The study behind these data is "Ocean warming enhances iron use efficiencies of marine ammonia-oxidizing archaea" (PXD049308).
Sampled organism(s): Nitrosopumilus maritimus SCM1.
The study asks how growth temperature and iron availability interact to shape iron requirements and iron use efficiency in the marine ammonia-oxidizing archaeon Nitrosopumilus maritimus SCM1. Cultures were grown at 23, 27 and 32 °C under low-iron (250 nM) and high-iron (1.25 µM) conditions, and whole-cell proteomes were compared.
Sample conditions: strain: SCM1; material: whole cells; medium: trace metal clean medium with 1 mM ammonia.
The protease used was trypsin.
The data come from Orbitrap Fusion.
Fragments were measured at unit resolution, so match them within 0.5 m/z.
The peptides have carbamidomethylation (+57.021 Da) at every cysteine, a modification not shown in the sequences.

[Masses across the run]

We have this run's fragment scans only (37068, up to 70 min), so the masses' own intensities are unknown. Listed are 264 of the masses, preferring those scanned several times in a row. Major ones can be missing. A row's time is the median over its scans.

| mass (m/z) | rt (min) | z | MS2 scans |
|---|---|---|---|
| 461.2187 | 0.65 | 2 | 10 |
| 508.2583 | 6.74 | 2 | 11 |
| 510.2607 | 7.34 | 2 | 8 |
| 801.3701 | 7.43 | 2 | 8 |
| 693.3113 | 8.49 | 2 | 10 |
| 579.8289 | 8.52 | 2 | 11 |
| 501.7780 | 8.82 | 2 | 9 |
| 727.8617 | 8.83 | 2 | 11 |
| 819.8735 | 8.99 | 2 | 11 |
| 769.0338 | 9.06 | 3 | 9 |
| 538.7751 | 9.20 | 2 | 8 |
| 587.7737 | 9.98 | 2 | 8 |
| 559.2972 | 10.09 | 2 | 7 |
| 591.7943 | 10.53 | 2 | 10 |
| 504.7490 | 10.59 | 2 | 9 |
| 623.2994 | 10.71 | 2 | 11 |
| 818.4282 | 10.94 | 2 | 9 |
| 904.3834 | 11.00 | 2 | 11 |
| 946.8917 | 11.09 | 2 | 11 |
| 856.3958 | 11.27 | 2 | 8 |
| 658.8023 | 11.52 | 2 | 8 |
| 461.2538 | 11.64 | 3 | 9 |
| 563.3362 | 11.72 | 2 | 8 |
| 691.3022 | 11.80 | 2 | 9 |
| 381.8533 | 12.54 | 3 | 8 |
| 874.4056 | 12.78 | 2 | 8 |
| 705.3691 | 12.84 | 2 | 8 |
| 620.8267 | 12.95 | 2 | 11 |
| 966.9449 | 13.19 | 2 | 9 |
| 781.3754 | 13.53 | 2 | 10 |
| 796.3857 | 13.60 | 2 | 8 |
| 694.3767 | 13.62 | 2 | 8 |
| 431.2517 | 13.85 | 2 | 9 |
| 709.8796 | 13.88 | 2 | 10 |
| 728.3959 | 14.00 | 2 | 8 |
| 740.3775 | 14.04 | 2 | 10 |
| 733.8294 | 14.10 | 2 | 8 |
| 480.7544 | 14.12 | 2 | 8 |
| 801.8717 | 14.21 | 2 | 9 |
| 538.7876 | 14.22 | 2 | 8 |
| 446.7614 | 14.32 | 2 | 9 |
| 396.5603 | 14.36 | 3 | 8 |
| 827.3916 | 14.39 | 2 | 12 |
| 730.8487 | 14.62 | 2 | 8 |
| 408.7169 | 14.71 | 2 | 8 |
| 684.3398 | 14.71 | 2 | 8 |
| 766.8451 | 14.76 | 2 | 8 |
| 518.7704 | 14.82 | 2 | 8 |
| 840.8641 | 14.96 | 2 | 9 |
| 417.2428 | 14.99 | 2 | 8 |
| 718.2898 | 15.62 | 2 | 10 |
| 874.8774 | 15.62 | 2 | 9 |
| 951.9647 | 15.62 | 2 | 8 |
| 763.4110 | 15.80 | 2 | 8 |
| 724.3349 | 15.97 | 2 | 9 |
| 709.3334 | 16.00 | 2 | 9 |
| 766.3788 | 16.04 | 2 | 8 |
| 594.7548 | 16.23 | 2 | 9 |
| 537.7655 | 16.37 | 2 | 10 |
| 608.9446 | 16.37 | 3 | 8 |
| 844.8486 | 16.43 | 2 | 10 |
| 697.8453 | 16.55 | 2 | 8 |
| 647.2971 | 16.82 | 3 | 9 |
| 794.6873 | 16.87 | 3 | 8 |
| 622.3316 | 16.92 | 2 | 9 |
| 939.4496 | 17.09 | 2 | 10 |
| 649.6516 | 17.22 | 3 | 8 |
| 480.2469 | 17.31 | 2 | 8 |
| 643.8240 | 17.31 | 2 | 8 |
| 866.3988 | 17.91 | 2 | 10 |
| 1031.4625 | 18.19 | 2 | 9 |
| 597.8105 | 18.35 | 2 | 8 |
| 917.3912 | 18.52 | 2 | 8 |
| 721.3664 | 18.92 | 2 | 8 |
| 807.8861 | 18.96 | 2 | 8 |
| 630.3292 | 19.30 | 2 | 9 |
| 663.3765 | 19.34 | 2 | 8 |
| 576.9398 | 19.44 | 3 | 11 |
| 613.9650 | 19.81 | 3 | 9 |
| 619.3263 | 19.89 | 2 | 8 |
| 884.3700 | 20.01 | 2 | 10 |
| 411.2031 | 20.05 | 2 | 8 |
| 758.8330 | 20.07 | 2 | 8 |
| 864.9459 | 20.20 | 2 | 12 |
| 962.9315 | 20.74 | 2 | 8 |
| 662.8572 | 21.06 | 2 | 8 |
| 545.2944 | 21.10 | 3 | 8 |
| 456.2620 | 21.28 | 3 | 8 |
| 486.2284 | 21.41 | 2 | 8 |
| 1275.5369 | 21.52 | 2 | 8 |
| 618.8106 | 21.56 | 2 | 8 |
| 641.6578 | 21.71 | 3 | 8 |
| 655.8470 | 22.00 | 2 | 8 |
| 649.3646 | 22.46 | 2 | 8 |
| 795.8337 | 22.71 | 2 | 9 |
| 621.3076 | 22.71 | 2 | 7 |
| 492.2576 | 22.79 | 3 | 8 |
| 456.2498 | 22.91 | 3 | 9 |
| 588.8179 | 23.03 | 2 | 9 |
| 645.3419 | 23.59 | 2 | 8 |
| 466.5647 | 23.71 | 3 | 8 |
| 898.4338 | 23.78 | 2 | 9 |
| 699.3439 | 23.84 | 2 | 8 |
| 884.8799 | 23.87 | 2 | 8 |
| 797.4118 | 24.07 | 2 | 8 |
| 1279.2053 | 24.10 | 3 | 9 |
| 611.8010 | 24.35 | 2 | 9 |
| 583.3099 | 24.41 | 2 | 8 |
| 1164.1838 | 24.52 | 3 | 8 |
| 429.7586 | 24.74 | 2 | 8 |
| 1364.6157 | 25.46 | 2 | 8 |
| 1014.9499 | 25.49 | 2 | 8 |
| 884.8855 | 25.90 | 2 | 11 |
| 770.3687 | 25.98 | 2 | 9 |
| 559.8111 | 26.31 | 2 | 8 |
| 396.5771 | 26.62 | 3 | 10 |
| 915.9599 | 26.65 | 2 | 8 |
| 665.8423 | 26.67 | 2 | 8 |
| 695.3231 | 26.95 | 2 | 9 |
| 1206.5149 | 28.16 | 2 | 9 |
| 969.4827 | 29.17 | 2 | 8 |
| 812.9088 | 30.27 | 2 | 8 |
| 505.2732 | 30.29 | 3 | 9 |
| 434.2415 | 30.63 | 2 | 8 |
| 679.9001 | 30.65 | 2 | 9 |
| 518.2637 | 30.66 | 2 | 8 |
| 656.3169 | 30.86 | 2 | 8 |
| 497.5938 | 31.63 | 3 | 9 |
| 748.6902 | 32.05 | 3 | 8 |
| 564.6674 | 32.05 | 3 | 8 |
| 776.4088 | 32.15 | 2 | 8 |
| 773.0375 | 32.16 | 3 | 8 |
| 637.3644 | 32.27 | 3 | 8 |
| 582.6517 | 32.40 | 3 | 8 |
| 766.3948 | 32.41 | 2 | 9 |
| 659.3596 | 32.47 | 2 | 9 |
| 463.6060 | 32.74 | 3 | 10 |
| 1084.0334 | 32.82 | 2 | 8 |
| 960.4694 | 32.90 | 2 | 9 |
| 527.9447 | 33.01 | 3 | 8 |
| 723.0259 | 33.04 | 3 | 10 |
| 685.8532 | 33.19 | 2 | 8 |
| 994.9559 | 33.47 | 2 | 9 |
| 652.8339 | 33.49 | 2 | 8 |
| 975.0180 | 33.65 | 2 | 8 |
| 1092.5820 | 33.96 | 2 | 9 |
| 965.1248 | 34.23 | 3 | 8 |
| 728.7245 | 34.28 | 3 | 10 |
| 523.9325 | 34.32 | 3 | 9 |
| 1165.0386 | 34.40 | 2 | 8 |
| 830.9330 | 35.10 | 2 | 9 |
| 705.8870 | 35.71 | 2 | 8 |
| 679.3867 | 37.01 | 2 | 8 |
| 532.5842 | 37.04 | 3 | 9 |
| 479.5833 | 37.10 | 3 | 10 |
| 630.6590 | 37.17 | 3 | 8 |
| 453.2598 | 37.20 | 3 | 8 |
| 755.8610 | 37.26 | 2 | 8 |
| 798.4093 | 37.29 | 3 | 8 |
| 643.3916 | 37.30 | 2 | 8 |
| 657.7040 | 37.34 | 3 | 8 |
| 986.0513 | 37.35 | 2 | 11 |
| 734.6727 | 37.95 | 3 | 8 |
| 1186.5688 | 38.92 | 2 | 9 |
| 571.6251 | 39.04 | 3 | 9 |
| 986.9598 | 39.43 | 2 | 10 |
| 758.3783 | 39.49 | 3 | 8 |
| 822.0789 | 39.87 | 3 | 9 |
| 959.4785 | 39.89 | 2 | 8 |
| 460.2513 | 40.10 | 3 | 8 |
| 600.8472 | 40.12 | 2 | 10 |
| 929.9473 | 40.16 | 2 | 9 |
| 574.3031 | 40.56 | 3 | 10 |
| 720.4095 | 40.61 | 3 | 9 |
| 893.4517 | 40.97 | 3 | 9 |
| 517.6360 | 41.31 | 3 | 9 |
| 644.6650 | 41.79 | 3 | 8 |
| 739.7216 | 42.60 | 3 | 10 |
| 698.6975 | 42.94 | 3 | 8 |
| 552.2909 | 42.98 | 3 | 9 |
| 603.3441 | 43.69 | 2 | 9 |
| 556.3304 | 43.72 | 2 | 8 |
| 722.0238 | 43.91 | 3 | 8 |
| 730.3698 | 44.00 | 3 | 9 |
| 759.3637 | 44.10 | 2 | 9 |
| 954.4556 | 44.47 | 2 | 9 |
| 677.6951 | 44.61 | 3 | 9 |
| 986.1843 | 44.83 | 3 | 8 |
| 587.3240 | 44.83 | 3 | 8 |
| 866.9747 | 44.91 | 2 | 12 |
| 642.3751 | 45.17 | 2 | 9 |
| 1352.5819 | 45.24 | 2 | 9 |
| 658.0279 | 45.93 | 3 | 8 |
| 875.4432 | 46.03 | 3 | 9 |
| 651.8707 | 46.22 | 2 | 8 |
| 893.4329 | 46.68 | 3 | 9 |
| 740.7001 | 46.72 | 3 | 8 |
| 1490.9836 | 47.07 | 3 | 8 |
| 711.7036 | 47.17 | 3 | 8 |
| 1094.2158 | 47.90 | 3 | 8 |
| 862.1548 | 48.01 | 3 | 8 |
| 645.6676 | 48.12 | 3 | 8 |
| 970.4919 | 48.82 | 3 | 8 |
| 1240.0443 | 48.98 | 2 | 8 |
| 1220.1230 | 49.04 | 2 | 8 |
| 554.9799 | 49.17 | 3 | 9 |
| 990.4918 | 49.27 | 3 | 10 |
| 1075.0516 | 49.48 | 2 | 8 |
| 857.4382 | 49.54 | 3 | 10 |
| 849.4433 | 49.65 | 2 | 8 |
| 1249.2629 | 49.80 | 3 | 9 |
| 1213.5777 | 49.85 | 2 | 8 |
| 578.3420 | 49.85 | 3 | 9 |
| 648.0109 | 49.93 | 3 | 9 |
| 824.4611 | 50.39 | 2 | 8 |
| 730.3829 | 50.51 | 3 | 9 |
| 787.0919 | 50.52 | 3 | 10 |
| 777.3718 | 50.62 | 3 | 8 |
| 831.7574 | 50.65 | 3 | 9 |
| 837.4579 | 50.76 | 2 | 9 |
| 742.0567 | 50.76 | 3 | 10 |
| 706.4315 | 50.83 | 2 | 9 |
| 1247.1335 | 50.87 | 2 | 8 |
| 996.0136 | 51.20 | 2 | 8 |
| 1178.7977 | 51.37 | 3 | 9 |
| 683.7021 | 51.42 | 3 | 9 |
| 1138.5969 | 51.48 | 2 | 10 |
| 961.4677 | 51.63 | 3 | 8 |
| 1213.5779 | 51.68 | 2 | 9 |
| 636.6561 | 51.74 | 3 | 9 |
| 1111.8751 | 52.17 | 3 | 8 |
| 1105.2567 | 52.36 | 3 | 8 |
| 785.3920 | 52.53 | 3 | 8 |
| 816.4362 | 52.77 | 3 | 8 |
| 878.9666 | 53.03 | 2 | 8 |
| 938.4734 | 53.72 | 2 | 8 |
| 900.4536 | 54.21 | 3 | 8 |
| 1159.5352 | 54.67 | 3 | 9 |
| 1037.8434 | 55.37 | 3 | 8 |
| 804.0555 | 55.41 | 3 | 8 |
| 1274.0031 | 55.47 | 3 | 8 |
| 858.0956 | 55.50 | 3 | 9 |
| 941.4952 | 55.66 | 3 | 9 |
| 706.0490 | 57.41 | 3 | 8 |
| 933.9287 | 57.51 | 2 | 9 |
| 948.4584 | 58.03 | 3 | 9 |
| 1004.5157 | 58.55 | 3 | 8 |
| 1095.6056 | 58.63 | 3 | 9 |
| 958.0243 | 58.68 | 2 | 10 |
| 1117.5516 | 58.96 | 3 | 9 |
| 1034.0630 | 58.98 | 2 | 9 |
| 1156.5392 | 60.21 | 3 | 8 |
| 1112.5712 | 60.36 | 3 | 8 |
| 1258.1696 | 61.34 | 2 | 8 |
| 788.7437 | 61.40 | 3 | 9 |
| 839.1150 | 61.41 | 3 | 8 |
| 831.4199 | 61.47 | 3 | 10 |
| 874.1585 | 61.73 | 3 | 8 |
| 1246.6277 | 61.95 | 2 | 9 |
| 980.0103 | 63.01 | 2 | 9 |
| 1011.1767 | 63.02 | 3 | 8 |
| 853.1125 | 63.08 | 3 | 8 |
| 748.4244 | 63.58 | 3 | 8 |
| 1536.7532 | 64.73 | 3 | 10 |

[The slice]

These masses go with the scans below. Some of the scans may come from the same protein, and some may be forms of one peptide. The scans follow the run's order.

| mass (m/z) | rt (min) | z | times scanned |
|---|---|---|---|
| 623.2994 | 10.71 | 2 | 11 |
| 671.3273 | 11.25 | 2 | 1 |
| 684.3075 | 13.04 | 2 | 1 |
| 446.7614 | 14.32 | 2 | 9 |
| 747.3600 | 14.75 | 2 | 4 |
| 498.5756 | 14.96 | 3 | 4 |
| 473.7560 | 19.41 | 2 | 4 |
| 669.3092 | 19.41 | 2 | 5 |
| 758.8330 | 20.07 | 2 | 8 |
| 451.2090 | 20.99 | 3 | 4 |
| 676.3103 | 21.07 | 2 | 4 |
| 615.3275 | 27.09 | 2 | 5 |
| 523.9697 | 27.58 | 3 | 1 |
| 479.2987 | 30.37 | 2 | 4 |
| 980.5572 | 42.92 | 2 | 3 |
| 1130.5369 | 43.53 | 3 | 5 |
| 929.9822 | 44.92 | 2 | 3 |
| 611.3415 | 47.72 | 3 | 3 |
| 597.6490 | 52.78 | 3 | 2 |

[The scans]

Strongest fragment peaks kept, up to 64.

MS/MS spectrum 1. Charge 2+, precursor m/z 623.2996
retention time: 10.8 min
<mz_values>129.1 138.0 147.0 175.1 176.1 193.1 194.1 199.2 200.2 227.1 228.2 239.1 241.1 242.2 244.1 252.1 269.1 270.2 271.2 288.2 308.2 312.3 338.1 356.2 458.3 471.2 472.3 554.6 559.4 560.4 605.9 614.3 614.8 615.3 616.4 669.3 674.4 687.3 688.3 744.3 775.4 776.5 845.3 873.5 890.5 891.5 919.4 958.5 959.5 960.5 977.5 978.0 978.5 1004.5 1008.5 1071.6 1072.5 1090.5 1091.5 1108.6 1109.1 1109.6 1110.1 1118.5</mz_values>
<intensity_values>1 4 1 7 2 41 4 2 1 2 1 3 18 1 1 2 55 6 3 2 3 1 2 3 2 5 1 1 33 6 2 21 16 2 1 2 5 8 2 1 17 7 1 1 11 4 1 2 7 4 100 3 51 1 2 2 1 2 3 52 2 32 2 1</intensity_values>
First choice: HMSDTDTGILR
Match probability: 99%
Lower-ranked matches: none
Peak labels: 977.5 is y9, 269.1 is b2, 1108.6 is y10, 559.4 is y5, 614.3 is parent-18(2+), 241.1 is a2, 775.4 is y7, 890.5 is y8, 687.3 is b6, 959.5 is y9-18, 175.1 is y1, 776.5 is y7 iso1, 560.4 is y5 iso1, 674.4 is y6, 471.2 is b4, 891.5 is y8 iso1, 356.2 is b3, 1091.5 is y10-17, 958.5 is b9, 688.3 is b6 iso1, 458.3 is y4, 338.1 is b3-18, 1090.5 is y10-18, 288.2 is y2, 845.3 is b8, 472.3 is b4 iso1

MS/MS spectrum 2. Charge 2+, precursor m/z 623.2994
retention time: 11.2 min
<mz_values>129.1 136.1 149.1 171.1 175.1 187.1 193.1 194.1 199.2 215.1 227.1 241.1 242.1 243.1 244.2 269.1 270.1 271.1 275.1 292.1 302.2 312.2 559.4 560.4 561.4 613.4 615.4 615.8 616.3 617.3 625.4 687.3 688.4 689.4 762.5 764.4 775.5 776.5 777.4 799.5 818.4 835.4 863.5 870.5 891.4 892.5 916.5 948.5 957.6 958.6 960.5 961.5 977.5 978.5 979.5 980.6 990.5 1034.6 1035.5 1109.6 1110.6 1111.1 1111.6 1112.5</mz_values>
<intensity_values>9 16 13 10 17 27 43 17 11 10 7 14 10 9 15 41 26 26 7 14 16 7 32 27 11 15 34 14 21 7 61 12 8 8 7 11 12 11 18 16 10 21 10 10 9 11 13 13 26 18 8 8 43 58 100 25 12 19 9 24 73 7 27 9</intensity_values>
The same precursor as scan 1 and at about the same time. The peaks in common include that scan's b2, b6, y1, y5, y7 and y9.
First choice: HMSDTDTGILR
Match probability: 90%
Lower-ranked matches: none
Peak labels: 977.5 is y9, 269.1 is b2, 559.4 is y5, 175.1 is y1, 241.1 is a2, 687.3 is b6, 775.5 is y7, 960.5 is y9-17

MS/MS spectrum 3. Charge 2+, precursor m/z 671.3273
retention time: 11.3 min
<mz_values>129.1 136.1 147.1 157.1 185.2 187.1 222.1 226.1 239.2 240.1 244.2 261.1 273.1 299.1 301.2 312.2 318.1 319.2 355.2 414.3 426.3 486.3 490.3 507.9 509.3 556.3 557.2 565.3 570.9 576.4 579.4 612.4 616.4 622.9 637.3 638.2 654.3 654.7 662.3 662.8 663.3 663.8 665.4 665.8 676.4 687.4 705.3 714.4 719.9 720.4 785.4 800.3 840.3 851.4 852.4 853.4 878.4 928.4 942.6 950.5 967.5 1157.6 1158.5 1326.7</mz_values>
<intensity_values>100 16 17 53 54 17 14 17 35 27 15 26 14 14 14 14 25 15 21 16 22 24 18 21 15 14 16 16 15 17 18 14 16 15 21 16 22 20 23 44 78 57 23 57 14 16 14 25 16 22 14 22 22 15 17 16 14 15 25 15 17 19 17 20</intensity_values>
First choice: ALNDKYFGNKGD
Match probability: 99%
Lower-ranked matches: none
Peak labels: 185.2 is b2, 157.1 is a2, 662.8 is parent-18(2+), 800.3 is y7, 637.3 is y6, 1157.6 is y10, 490.3 is y5, 579.4 is y10(2+), 852.4 is b7, 1158.5 is y10 iso1, 136.1 is Imm-Y, 687.4 is b6-18, 414.3 is b4, 928.4 is y8, 705.3 is b6, 301.2 is y3-18, 299.1 is b3

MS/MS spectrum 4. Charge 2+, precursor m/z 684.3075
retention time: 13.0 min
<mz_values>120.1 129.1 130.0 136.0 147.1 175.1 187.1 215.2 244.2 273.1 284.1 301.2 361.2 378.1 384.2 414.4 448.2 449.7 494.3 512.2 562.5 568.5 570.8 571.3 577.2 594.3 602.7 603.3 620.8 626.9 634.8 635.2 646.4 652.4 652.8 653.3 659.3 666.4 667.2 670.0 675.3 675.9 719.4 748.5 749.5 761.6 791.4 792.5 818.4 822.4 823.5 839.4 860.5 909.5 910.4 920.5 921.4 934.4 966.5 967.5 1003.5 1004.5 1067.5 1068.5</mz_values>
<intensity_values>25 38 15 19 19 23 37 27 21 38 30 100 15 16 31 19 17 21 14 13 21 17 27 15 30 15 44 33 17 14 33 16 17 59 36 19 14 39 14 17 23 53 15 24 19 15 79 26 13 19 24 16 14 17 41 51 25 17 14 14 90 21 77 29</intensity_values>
First choice: YHM[Oxidation]EPFSVGER
Match probability: 99%
Lower-ranked matches: none
Peak labels: 301.2 is b2, 791.4 is y7, 1067.5 is y9, 920.5 is y8, 602.7 is y10(2+), 273.1 is a2, 577.2 is b4, 1068.5 is y9 iso1, 792.5 is y7 iso1, 921.4 is y8 iso1, 120.1 is Imm-F, 675.3 is parent-18(2+), 175.1 is y1, 448.2 is b3, 361.2 is y3

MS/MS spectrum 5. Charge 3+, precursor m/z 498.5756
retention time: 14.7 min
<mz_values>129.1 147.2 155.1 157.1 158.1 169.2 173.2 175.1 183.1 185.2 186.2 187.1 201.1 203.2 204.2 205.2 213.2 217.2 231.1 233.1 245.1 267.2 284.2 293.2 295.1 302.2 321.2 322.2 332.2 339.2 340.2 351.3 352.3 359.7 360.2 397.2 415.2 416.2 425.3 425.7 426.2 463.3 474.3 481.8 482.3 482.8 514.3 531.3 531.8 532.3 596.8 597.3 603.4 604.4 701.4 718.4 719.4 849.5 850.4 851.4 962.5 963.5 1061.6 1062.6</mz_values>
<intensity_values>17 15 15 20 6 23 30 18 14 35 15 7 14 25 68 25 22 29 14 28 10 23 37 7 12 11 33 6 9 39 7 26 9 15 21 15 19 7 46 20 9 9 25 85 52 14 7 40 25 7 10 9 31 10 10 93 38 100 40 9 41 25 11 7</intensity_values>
First choice: EATMVLMDENGKR
Match probability: 99%
Lower-ranked matches: none
Peak labels: 849.5 is y7, 718.4 is y6, 481.8 is y8(2+), 425.3 is y7(2+), 962.5 is y8, 850.4 is y7 iso1, 531.3 is y9(2+), 719.4 is y6 iso1, 284.2 is y7(3+) or b3-18, 603.4 is y5, 173.2 is a2, 963.5 is y8 iso1, 474.3 is y4, 415.2 is b4-18, 175.1 is y1, 359.7 is y6(2+), 201.1 is b2, 183.1 is b2-18, 302.2 is b3, 1061.6 is y9, 701.4 is y6-17, 604.4 is y5 iso1, 597.3 is y10(2+), 1062.6 is y9 iso1, 293.2 is y5-18(2+), 532.3 is b5, 514.3 is b5-18, 416.2 is b4-18 iso1

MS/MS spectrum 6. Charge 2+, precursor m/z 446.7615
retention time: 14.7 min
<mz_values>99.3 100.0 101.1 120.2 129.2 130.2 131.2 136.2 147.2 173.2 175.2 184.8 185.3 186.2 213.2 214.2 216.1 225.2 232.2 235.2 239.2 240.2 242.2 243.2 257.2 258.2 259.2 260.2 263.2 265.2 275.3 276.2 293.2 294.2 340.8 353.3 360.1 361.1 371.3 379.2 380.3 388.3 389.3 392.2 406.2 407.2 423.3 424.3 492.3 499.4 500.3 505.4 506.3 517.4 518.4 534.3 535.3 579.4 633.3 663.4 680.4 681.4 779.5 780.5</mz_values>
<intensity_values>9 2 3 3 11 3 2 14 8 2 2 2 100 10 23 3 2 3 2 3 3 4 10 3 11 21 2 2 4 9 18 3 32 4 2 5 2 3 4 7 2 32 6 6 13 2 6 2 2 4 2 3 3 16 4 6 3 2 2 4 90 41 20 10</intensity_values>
First choice: LVYELQK
Match probability: 99%
Lower-ranked matches: none
Peak labels: 185.3 is a2, 680.4 is y5, 681.4 is y5 iso1, 388.3 is y3, 213.2 is b2, 258.2 is y2-17, 779.5 is y6, 275.3 is y2, 517.4 is y4, 136.2 is Imm-Y, 129.2 is y1-18, 257.2 is y2-18, 780.5 is y6 iso1, 147.2 is y1, 389.3 is y3 iso1, 371.3 is y3-17, 499.4 is y4-18, 663.4 is y5-17, 518.4 is y4 iso1, 505.4 is b4, 340.8 is y5(2+)

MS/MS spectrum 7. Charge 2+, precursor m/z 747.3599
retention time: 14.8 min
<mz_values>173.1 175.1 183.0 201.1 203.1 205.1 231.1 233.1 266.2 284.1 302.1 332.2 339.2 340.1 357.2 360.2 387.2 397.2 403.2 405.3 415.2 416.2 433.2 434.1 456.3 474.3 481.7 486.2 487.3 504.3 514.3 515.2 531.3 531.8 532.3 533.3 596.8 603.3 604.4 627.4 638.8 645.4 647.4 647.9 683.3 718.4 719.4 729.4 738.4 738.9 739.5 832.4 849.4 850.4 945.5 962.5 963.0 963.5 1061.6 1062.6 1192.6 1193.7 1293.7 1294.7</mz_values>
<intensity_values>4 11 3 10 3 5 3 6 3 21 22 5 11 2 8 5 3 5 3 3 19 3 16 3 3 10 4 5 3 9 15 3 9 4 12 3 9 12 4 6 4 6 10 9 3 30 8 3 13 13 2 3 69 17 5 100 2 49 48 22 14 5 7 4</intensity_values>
Same neutral mass as scan 5, in a different charge state and at about the same time. Recurring here: scan 5's y5, y6, y7, y8, y8(2+), y9, y9(2+) and y10(2+).
First choice: EATMVLMDENGKR
Match probability: 99%
Lower-ranked matches: none
Peak labels: 962.5 is y8, 849.4 is y7, 1061.6 is y9, 718.4 is y6, 1062.6 is y9 iso1, 302.1 is b3, 284.1 is b3-18, 415.2 is b4-18, 850.4 is y7 iso1, 433.2 is b4, 514.3 is b5-18, 1192.6 is y10, 738.4 is parent-18(2+), 532.3 is b5, 603.3 is y5, 175.1 is y1, 647.4 is y11(2+), 201.1 is b2, 474.3 is y4, 504.3 is a5, 596.8 is y10(2+), 531.3 is y9(2+), 719.4 is y6 iso1, 1293.7 is y11, 627.4 is b6-18, 645.4 is b6, 1193.7 is y10 iso1, 360.2 is y3, 945.5 is y8-17, 173.1 is a2, 481.7 is y8(2+), 604.4 is y5 iso1, 1294.7 is y11 iso1, 456.3 is y4-18, 533.3 is b5 iso1, 183.0 is b2-18, 515.2 is b5-18 iso1, 434.1 is b4 iso1, 832.4 is y7-17, 405.3 is a4, 416.2 is b4-18 iso1

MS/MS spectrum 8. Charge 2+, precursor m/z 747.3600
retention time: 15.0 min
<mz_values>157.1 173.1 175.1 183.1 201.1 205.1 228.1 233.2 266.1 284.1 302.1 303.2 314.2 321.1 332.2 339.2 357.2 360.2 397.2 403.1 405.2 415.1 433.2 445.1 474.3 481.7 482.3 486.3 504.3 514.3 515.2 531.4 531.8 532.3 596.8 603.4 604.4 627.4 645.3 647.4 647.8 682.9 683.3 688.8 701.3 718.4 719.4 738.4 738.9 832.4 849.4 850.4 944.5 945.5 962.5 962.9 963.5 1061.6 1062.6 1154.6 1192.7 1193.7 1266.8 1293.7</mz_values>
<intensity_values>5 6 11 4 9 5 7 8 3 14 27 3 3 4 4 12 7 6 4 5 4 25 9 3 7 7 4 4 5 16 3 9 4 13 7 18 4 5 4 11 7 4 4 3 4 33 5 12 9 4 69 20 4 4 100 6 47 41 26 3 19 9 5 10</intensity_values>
Same precursor as scan 7 and at about the same time. The peaks in common include scan 7's y8, y8(2+), y9, y9(2+), y10, y10(2+), y11 and y11(2+).
First choice: EATMVLMDENGKR
Match probability: 99%
Lower-ranked matches: none
Peak labels: 962.5 is y8, 849.4 is y7, 1061.6 is y9, 718.4 is y6, 302.1 is b3, 1062.6 is y9 iso1, 415.1 is b4-18, 850.4 is y7 iso1, 1192.7 is y10, 603.4 is y5, 514.3 is b5-18, 284.1 is b3-18, 532.3 is b5, 738.4 is parent-18(2+), 175.1 is y1, 647.4 is y11(2+), 1293.7 is y11, 201.1 is b2, 1193.7 is y10 iso1, 433.2 is b4, 531.4 is y9(2+), 596.8 is y10(2+), 474.3 is y4, 481.7 is y8(2+), 173.1 is a2, 360.2 is y3, 157.1 is y1-18, 627.4 is b6-18, 504.3 is a5, 719.4 is y6 iso1, 944.5 is y8-18, 645.3 is b6, 405.2 is a4, 682.9 is y12(2+), 604.4 is y5 iso1, 832.4 is y7-17, 701.3 is y6-17, 183.1 is b2-18

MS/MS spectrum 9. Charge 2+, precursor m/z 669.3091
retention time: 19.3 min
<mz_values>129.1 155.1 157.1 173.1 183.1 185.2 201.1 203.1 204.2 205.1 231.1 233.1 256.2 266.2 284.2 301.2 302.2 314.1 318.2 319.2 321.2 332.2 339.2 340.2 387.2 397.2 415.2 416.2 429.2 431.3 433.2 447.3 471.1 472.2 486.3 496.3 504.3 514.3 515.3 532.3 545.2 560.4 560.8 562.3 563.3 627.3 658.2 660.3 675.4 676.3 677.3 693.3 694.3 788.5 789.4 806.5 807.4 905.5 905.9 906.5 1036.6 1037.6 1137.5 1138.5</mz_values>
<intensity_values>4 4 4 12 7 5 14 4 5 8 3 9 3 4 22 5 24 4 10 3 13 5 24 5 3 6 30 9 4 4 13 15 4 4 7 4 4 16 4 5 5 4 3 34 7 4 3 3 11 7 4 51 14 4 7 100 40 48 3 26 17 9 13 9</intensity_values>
Relative to scan 5, the neutral mass is about 156.10 Da lighter. Recurring here: that scan's b2, b3 and b5. Moved by the same mass: that scan's y4 to 318.2 (y3 here), y5 to 447.3 (y4 here), y6 to 562.3 (y5 here), y7 to 693.3 (y6 here), y8 to 806.5 (y7 here).
First choice: EATMVLMDENGK
Match probability: 99%
Lower-ranked matches: none
Peak labels: 806.5 is y7, 693.3 is y6, 905.5 is y8, 807.4 is y7 iso1, 562.3 is y5, 415.2 is b4-18, 302.2 is b3, 284.2 is b3-18, 1036.6 is y9, 514.3 is b5-18, 447.3 is y4, 694.3 is y6 iso1, 201.1 is b2, 1137.5 is y10, 433.2 is b4, 173.1 is a2, 675.4 is y6-18, 318.2 is y3, 1037.6 is y9 iso1, 416.2 is b4-18 iso1, 1138.5 is y10 iso1, 183.1 is b2-18, 563.3 is y5 iso1, 789.4 is y7-17, 545.2 is y5-17, 204.2 is y2, 532.3 is b5, 301.2 is y3-17, 788.5 is y7-18, 429.2 is y4-18, 515.3 is b5-18 iso1, 129.1 is y1-18, 504.3 is a5, 627.3 is b6-18, 660.3 is parent-18(2+)

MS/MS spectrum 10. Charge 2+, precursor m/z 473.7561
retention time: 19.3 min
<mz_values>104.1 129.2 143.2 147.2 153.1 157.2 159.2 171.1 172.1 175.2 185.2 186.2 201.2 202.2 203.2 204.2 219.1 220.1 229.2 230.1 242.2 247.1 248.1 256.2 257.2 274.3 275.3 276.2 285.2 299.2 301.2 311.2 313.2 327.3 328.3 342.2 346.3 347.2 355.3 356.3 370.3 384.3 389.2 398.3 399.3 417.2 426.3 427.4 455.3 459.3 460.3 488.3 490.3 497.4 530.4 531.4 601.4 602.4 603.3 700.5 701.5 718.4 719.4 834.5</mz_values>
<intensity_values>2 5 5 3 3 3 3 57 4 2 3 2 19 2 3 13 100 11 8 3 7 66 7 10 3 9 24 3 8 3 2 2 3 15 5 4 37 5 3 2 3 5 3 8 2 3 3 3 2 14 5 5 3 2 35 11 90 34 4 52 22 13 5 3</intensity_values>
First choice: DMVAAIAAGK
Match probability: 99%
Lower-ranked matches: none
Peak labels: 219.1 is a2, 601.4 is y7, 247.1 is b2, 700.5 is y8, 346.3 is y4 or b3, 530.4 is y6, 602.4 is y7 iso1, 275.3 is y3, 701.5 is y8 iso1, 459.3 is y5, 204.2 is y2, 531.4 is y6 iso1, 229.2 is b2-18, 129.2 is y1-18, 488.3 is b5, 147.2 is y1, 417.2 is b4, 389.2 is a4, 104.1 is Imm-M

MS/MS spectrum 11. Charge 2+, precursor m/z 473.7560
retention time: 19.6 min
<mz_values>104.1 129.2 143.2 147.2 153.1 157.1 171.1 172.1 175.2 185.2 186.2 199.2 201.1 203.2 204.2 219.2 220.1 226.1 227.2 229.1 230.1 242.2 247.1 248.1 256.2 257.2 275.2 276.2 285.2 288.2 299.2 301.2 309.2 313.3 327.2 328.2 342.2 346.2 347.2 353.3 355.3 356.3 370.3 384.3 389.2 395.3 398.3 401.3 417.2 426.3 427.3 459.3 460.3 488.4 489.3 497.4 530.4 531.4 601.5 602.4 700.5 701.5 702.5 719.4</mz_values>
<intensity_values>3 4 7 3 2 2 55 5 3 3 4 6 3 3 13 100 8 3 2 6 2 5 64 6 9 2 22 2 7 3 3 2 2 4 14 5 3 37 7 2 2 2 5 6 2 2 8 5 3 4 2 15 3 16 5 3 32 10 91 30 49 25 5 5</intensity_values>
The same precursor as scan 10 and at about the same time. The peaks in common include scan 10's b5, y1, y2, y3, y5, y6, y7 and y8.
First choice: DMVAAIAAGK
Match probability: 99%
Lower-ranked matches: none
Peak labels: 219.2 is a2, 601.5 is y7, 247.1 is b2, 700.5 is y8, 346.2 is y4 or b3, 530.4 is y6, 602.4 is y7 iso1, 701.5 is y8 iso1, 275.2 is y3, 488.4 is b5, 459.3 is y5, 204.2 is y2, 531.4 is y6 iso1, 229.1 is b2-18, 489.3 is b5 iso1, 186.2 is y2-18, 129.2 is y1-18, 417.2 is b4, 147.2 is y1, 104.1 is Imm-M, 389.2 is a4

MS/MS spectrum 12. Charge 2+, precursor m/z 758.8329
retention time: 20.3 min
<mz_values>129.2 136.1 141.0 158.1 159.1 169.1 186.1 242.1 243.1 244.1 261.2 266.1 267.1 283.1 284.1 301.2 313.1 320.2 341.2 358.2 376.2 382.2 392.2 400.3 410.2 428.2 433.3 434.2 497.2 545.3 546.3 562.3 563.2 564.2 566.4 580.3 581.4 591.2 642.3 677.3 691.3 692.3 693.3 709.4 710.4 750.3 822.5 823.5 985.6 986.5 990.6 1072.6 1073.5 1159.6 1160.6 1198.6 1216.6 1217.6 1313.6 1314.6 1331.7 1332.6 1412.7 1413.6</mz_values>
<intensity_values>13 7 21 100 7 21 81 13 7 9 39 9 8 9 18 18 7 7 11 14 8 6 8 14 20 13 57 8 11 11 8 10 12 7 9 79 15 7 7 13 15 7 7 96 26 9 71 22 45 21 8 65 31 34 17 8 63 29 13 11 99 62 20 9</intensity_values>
First choice: NADGSSYIEFGDNK
Match probability: 99%
Lower-ranked matches: none
Peak labels: 158.1 is a2, 1331.7 is y12, 709.4 is y6, 186.1 is b2, 580.3 is y5, 822.5 is y7, 1072.6 is y9, 1216.6 is y11, 1332.6 is y12 iso1, 433.3 is y4, 985.6 is y8, 261.2 is y2, 1159.6 is y10, 1073.5 is y9 iso1, 1217.6 is y11 iso1, 710.4 is y6 iso1, 823.5 is y7 iso1, 986.5 is y8 iso1, 169.1 is b2-17, 284.1 is b3-17, 301.2 is b3, 1160.6 is y10 iso1, 581.4 is y5 iso1, 691.3 is y6-18, 358.2 is b4, 677.3 is b7-18, 428.2 is b5-17, 1313.6 is y12-18, 129.2 is y1-18, 563.2 is y5-17, 341.2 is b4-17, 562.3 is y5-18, 244.1 is y2-17, 283.1 is b3-18, 376.2 is y3, 434.2 is y4 iso1, 1198.6 is y11-18, 136.1 is Imm-Y

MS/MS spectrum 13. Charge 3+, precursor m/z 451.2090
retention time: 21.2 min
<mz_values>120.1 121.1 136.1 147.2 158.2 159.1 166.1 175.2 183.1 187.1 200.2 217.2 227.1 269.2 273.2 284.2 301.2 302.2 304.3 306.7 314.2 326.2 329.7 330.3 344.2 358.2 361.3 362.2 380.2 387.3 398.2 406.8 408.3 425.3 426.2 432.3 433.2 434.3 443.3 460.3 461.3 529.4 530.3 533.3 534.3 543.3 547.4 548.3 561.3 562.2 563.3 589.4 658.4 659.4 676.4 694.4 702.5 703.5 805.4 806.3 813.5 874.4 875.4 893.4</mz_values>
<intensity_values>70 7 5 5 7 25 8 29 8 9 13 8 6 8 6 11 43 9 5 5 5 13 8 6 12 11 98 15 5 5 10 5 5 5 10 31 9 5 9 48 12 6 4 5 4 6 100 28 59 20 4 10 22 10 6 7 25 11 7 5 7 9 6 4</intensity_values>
Against scan 4, this peptide measures about 16.00 Da lighter. Recurring here: scan 4's b2, y1 and y3. Shifted by that mass: that scan's b3 to 432.3, b4 to 561.3.
First choice: YHMEPFSVGER
Match probability: 99%
Lower-ranked matches: none
Peak labels: 547.4 is y5, 361.3 is y3, 120.1 is Imm-F, 561.3 is b4, 460.3 is y4, 301.2 is b2, 432.3 is b3, 175.2 is y1, 548.3 is y5 iso1, 658.4 is b5, 562.2 is b4 iso1, 362.2 is y3 iso1, 461.3 is y4 iso1, 344.2 is y3-17, 589.4 is b10(2+), 659.4 is b5 iso1, 874.4 is b7-18, 433.2 is b3 iso1, 443.3 is y4-17, 329.7 is b5(2+), 158.2 is y1-17, 694.4 is y6, 805.4 is b6, 543.3 is b4-18, 273.2 is a2, 875.4 is b7-18 iso1, 529.4 is y5-18, 533.3 is a4, 304.3 is y2

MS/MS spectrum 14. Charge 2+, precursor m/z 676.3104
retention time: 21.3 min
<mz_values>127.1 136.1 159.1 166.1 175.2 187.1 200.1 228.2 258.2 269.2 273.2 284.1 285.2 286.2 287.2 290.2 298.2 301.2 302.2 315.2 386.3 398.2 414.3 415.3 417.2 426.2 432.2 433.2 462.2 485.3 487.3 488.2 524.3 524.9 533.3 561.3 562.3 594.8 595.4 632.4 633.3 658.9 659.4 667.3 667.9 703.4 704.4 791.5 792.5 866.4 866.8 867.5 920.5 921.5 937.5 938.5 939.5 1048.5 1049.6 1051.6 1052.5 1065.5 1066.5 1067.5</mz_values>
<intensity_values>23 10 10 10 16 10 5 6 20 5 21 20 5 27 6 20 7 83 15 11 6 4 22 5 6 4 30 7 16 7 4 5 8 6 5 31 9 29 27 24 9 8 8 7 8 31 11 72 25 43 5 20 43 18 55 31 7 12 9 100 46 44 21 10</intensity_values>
The same neutral mass as scan 13, at another charge and at about the same time. The peaks in common include scan 13's b2, b3, b4 and y1.
First choice: YHMEPFSVGER
Match probability: 99%
Lower-ranked matches: none
Peak labels: 1051.6 is y9, 301.2 is b2, 791.5 is y7, 1052.5 is y9 iso1, 920.5 is y8, 561.3 is b4, 432.2 is b3, 594.8 is y10(2+), 286.2 is y2-18, 792.5 is y7 iso1, 414.3 is b3-18, 273.2 is a2, 921.5 is y8 iso1, 175.2 is y1, 1048.5 is b9, 562.3 is b4 iso1, 1049.6 is b9 iso1, 667.3 is parent-18(2+), 433.2 is b3 iso1, 524.9 is b9(2+), 415.3 is b3-18 iso1, 533.3 is a4

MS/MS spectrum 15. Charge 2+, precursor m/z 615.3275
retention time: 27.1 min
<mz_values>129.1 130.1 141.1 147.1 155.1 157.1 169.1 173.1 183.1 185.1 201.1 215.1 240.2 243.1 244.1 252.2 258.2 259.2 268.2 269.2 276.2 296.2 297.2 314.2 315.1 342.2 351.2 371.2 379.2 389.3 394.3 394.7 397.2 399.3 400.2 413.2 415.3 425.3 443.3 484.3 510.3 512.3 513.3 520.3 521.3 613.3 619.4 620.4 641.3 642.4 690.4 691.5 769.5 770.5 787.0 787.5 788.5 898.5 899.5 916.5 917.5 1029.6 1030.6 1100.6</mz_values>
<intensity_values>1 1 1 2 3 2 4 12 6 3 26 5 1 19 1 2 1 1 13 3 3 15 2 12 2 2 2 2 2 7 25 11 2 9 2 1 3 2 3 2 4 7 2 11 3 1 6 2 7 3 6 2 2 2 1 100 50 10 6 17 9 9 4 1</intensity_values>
First choice: EALEPAVMLEK
Match probability: 99%
Lower-ranked matches: none
Peak labels: 787.5 is y7, 788.5 is y7 iso1, 201.1 is b2, 394.3 is y7(2+), 916.5 is y8, 296.2 is b3-18, 173.1 is a2, 314.2 is b3, 520.3 is y4, 898.5 is y8-18, 1029.6 is y9, 917.5 is y8 iso1, 512.3 is a5, 389.3 is y3, 183.1 is b2-18, 690.4 is y6, 619.4 is y5, 1030.6 is y9 iso1, 276.2 is y2, 415.3 is a4, 443.3 is b4, 521.3 is y4 iso1, 691.5 is y6 iso1, 371.2 is y3-18, 147.1 is y1, 620.4 is y5 iso1

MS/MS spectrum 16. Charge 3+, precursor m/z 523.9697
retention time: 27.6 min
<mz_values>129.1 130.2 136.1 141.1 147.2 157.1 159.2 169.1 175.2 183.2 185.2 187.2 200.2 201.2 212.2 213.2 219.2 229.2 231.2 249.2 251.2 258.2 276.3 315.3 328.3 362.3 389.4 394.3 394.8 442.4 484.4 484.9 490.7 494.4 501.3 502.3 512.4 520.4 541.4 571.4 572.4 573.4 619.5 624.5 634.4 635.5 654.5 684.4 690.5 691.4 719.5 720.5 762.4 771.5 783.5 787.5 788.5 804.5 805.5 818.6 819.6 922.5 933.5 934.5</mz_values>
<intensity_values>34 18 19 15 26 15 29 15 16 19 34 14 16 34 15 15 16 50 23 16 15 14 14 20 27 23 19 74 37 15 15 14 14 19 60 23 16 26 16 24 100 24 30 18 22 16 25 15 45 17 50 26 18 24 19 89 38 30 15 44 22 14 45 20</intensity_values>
Against scan 15, the neutral mass is about 340.25 Da heavier. Recurring here: that scan's y1, y2, y3, y4, y5, y6, y7 and y7(2+). Moved by the same mass: scan 15's b2 to 541.4 (b5 here), b3 to 654.5 (b6 here), b4 to 783.5 (b7 here).
First choice: VIKEALEPAVMLEK
Match probability: 99%
Lower-ranked matches: none
Peak labels: 787.5 is y7, 394.3 is y7(2+), 690.5 is y6, 788.5 is y7 iso1, 185.2 is a2, 129.1 is y1-18, 619.5 is y5, 520.4 is y4, 147.2 is y1, 654.5 is b6, 389.4 is y3, 783.5 is b7, 691.4 is y6 iso1, 541.4 is b5, 442.4 is a4, 258.2 is y2-18, 276.3 is y2

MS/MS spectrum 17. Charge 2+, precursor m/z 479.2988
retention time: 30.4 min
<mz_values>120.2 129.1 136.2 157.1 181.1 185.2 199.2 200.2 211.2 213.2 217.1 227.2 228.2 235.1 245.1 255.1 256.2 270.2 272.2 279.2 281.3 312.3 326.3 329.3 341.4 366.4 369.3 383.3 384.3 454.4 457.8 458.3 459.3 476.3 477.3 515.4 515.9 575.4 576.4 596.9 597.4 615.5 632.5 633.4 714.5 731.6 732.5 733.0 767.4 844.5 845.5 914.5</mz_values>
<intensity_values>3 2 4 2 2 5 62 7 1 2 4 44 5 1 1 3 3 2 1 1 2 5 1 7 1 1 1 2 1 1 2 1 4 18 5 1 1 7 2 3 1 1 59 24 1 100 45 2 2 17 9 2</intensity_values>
First choice: ILVGVFGPR
Match probability: 99%
Lower-ranked matches: none
Peak labels: 731.6 is y7, 199.2 is a2, 632.5 is y6, 732.5 is y7 iso1, 227.2 is b2, 633.4 is y6 iso1, 476.3 is y4, 844.5 is y8, 845.5 is y8 iso1, 329.3 is y3, 575.4 is y5, 312.3 is y3-17, 477.3 is y4 iso1, 459.3 is y4-17, 255.1 is y2-17, 120.2 is Imm-F, 383.3 is b4, 157.1 is y1-18, 576.4 is y5 iso1, 272.2 is y2

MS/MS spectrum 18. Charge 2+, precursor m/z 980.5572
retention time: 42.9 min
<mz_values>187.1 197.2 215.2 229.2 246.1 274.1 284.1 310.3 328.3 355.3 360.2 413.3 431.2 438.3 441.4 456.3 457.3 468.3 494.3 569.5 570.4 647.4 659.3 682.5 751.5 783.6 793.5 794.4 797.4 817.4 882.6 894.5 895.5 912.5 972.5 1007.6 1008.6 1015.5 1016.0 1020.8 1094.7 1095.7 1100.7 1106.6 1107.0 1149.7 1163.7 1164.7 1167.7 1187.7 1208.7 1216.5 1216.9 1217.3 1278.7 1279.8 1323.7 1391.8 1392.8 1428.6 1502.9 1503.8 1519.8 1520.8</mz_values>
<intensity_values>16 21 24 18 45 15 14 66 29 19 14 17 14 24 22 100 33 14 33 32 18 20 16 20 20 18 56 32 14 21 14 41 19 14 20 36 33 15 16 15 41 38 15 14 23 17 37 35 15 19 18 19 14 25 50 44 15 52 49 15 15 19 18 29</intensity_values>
First choice: ITLLQLDGVLTPEEYKK
Match probability: 99%
Lower-ranked matches: none
Peak labels: 310.3 is b3-18, 793.5 is y6, 1391.8 is y12, 1278.7 is y11, 1392.8 is y12 iso1, 1279.8 is y11 iso1, 894.5 is y7, 1163.7 is y10, 1007.6 is y8, 794.4 is y6 iso1, 569.5 is b5, 328.3 is b3, 215.2 is b2, 438.3 is y3, 441.4 is b4, 197.2 is b2-18, 751.5 is y13-18(2+), 682.5 is b6, 895.5 is y7 iso1, 1519.8 is y13, 1149.7 is b11-18, 413.3 is a4, 187.1 is a2, 1167.7 is b11, 1502.9 is y13-17, 797.4 is b7, 1106.6 is y9

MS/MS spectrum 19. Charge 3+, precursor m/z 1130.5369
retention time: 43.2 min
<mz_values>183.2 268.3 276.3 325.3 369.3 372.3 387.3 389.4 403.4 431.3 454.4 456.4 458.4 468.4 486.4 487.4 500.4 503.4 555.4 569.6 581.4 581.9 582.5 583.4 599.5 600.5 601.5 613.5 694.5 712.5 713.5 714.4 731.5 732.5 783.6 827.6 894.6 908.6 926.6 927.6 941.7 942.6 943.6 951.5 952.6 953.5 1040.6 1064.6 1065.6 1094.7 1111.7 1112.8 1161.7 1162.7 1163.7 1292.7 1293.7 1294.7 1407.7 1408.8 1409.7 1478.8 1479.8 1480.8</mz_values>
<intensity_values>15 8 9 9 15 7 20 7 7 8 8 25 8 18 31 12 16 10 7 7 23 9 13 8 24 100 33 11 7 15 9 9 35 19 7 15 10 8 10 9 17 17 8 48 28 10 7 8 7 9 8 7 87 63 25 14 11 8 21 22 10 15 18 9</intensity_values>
First choice: VADTVILDVNNEEDQAGQADMPIGYMPNLEK
Match probability: 99%
Lower-ranked matches: none
Peak labels: 600.5 is y5, 1161.7 is y10, 1162.7 is y10 iso1, 951.5 is y8, 731.5 is y6, 601.5 is y5 iso1, 486.4 is b5, 952.6 is y8 iso1, 599.5 is b6, 581.4 is b6-18 or y10(2+), 1408.8 is y12 iso1, 1407.7 is y12, 387.3 is b4, 732.5 is y6 iso1, 468.4 is b5-18, 712.5 is b7, 369.3 is b4-18, 827.6 is b8, 1478.8 is y13, 1292.7 is y11, 487.4 is b5 iso1, 1293.7 is y11 iso1, 894.6 is y7, 926.6 is b9, 503.4 is y4, 276.3 is y2, 714.4 is y6-17, 268.3 is b3-18, 458.4 is a5, 1064.6 is y9, 908.6 is b9-18, 372.3 is y3-17, 389.4 is y3, 694.5 is b7-18

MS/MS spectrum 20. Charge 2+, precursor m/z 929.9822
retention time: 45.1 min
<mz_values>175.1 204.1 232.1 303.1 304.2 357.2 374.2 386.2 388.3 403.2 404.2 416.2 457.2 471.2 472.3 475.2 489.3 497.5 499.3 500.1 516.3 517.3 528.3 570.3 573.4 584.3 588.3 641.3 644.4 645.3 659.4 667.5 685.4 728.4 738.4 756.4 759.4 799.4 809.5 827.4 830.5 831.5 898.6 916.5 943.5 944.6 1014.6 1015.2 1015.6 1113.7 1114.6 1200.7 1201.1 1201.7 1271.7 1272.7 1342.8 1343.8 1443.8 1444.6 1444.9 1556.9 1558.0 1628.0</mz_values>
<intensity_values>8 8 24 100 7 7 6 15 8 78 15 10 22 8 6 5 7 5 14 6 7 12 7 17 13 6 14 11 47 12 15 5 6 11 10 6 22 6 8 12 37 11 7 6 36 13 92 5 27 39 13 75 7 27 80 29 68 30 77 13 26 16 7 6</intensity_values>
First choice: CAALTAASVALADAGIPMR
Match probability: 99%
Lower-ranked matches: none
Peak labels: 303.1 is b3, 1014.6 is y10, 1271.7 is y13, 403.2 is y3, 1443.8 is y15, 1200.7 is y12, 1342.8 is y14, 644.4 is y6, 1113.7 is y11, 830.5 is y8, 943.5 is y9, 1272.7 is y13 iso1, 232.1 is b2, 759.4 is y7, 570.3 is b6-18, 1556.9 is y16, 386.2 is y3-17, 659.4 is b7, 404.2 is y3 iso1, 588.3 is b6, 499.3 is b5-18 or y4-17, 573.4 is y5, 1114.6 is y11 iso1, 944.6 is y9 iso1, 827.4 is b9-18, 517.3 is b5, 645.3 is y6 iso1, 641.3 is b7-18, 728.4 is b8-18, 831.5 is y8 iso1, 416.2 is b4, 204.1 is a2, 388.3 is a4, 175.1 is y1, 898.6 is b10-18, 516.3 is y4, 489.3 is a5, 1558.0 is y16 iso1, 1628.0 is y17, 916.5 is b10

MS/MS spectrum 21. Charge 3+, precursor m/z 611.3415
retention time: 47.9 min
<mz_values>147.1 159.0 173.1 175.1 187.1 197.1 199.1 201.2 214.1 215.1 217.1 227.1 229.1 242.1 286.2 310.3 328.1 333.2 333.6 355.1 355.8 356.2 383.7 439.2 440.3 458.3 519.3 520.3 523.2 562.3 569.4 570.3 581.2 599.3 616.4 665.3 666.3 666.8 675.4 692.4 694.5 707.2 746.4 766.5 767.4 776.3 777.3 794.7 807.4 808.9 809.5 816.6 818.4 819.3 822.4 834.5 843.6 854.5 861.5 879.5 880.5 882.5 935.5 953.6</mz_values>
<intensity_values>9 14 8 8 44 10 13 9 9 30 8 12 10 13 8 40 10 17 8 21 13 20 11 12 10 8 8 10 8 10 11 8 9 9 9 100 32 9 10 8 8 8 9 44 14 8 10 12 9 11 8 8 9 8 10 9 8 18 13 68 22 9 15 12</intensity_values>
Relative to scan 18, the neutral mass is about 128.10 Da lighter. Shared peaks include scan 18's b2, b3 and b5. Shifted by that mass: scan 18's y3 to 310.3 (y2 here), y6 to 665.3 (y5 here), y7 to 766.5 (y6 here), y8 to 879.5 (y7 here).
First choice: ITLLQLDGVLTPEEYK
Match probability: 99%
Lower-ranked matches: none
Peak labels: 665.3 is y5, 879.5 is y7, 766.5 is y6, 187.1 is a2, 310.3 is y2, 666.3 is y5 iso1, 215.1 is b2, 880.5 is y7 iso1, 854.5 is b8, 767.4 is y6 iso1, 861.5 is y7-18, 953.6 is b9, 439.2 is y3, 569.4 is b5, 383.7 is y6(2+), 197.1 is b2-18, 328.1 is b3, 834.5 is b15-18(2+), 147.1 is y1, 843.6 is b15(2+), 809.5 is y14(2+)

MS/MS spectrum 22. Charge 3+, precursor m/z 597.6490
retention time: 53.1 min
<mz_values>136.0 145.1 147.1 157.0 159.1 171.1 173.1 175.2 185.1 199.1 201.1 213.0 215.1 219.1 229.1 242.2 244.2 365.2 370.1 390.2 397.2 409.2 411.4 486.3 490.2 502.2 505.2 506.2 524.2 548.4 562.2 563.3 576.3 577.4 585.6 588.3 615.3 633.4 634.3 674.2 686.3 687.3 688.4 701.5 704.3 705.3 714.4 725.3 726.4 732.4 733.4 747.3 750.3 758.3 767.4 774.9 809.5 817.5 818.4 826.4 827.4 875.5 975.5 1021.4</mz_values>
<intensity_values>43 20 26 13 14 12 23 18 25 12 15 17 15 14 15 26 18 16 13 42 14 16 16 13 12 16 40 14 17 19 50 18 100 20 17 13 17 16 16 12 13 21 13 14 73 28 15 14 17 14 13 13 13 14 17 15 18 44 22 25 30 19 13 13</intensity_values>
First choice: TAVDVFIEVLQADGGTR
Match probability: 99%
Lower-ranked matches: none
Peak labels: 576.3 is y6, 704.3 is y7, 817.5 is y8, 390.2 is y4, 505.2 is y5, 705.3 is y7 iso1, 173.1 is b2, 818.4 is y8 iso1, 577.4 is y6 iso1, 145.1 is a2, 875.5 is b8, 244.2 is a3, 175.2 is y1, 615.3 is b6-18, 409.2 is y8(2+), 633.4 is b6, 701.5 is b13(2+), 758.3 is b15(2+), 506.2 is y5 iso1, 686.3 is y7-18, 486.3 is b5

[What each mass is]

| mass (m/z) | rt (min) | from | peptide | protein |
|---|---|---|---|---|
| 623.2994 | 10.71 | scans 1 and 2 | HMSDTDTGILR | rrp41 |
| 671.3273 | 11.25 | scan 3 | ALNDKYFGNKGD | rrp41 |
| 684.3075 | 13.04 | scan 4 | YHM[Oxidation]EPFSVGER | rrp41 |
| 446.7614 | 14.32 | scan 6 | LVYELQK | rrp41 |
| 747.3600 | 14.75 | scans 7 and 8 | EATMVLMDENGKR | rrp41 |
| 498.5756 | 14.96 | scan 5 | EATMVLMDENGKR | rrp41 |
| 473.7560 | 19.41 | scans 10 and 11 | DMVAAIAAGK | rrp41 |
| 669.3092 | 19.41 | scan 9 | EATMVLMDENGK | rrp41 |
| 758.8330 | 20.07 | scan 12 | NADGSSYIEFGDNK | rrp41 |
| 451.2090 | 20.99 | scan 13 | YHMEPFSVGER | rrp41 |
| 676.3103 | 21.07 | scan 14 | YHMEPFSVGER | rrp41 |
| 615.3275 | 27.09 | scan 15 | EALEPAVMLEK | rrp41 |
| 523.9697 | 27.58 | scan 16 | VIKEALEPAVMLEK | rrp41 |
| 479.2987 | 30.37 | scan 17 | ILVGVFGPR | rrp41 |
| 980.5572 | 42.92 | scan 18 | ITLLQLDGVLTPEEYKK | rrp41 |
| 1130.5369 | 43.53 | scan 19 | VADTVILDVNNEEDQAGQADMPIGYMPNLEK | rrp41 |
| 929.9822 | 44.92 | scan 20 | CAALTAASVALADAGIPMR | rrp41 |
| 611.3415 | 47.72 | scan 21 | ITLLQLDGVLTPEEYK | rrp41 |
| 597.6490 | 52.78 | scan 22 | TAVDVFIEVLQADGGTR | rrp41 |

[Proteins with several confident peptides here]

- Scans 1, 2, 3, 4, 5, 6, 7, 8, 9, 10, 11, 12, 13, 14, 15, 16, 17, 18, 19, 20, 21 and 22: 16 peptides of Exosome complex component Rrp41 (rrp41, A9A5C9). These scans cover residues 5-17, 38-60, 66-76, 79-89, 104-117, 121-214, 225-231 and 233-244 of its 244 residues.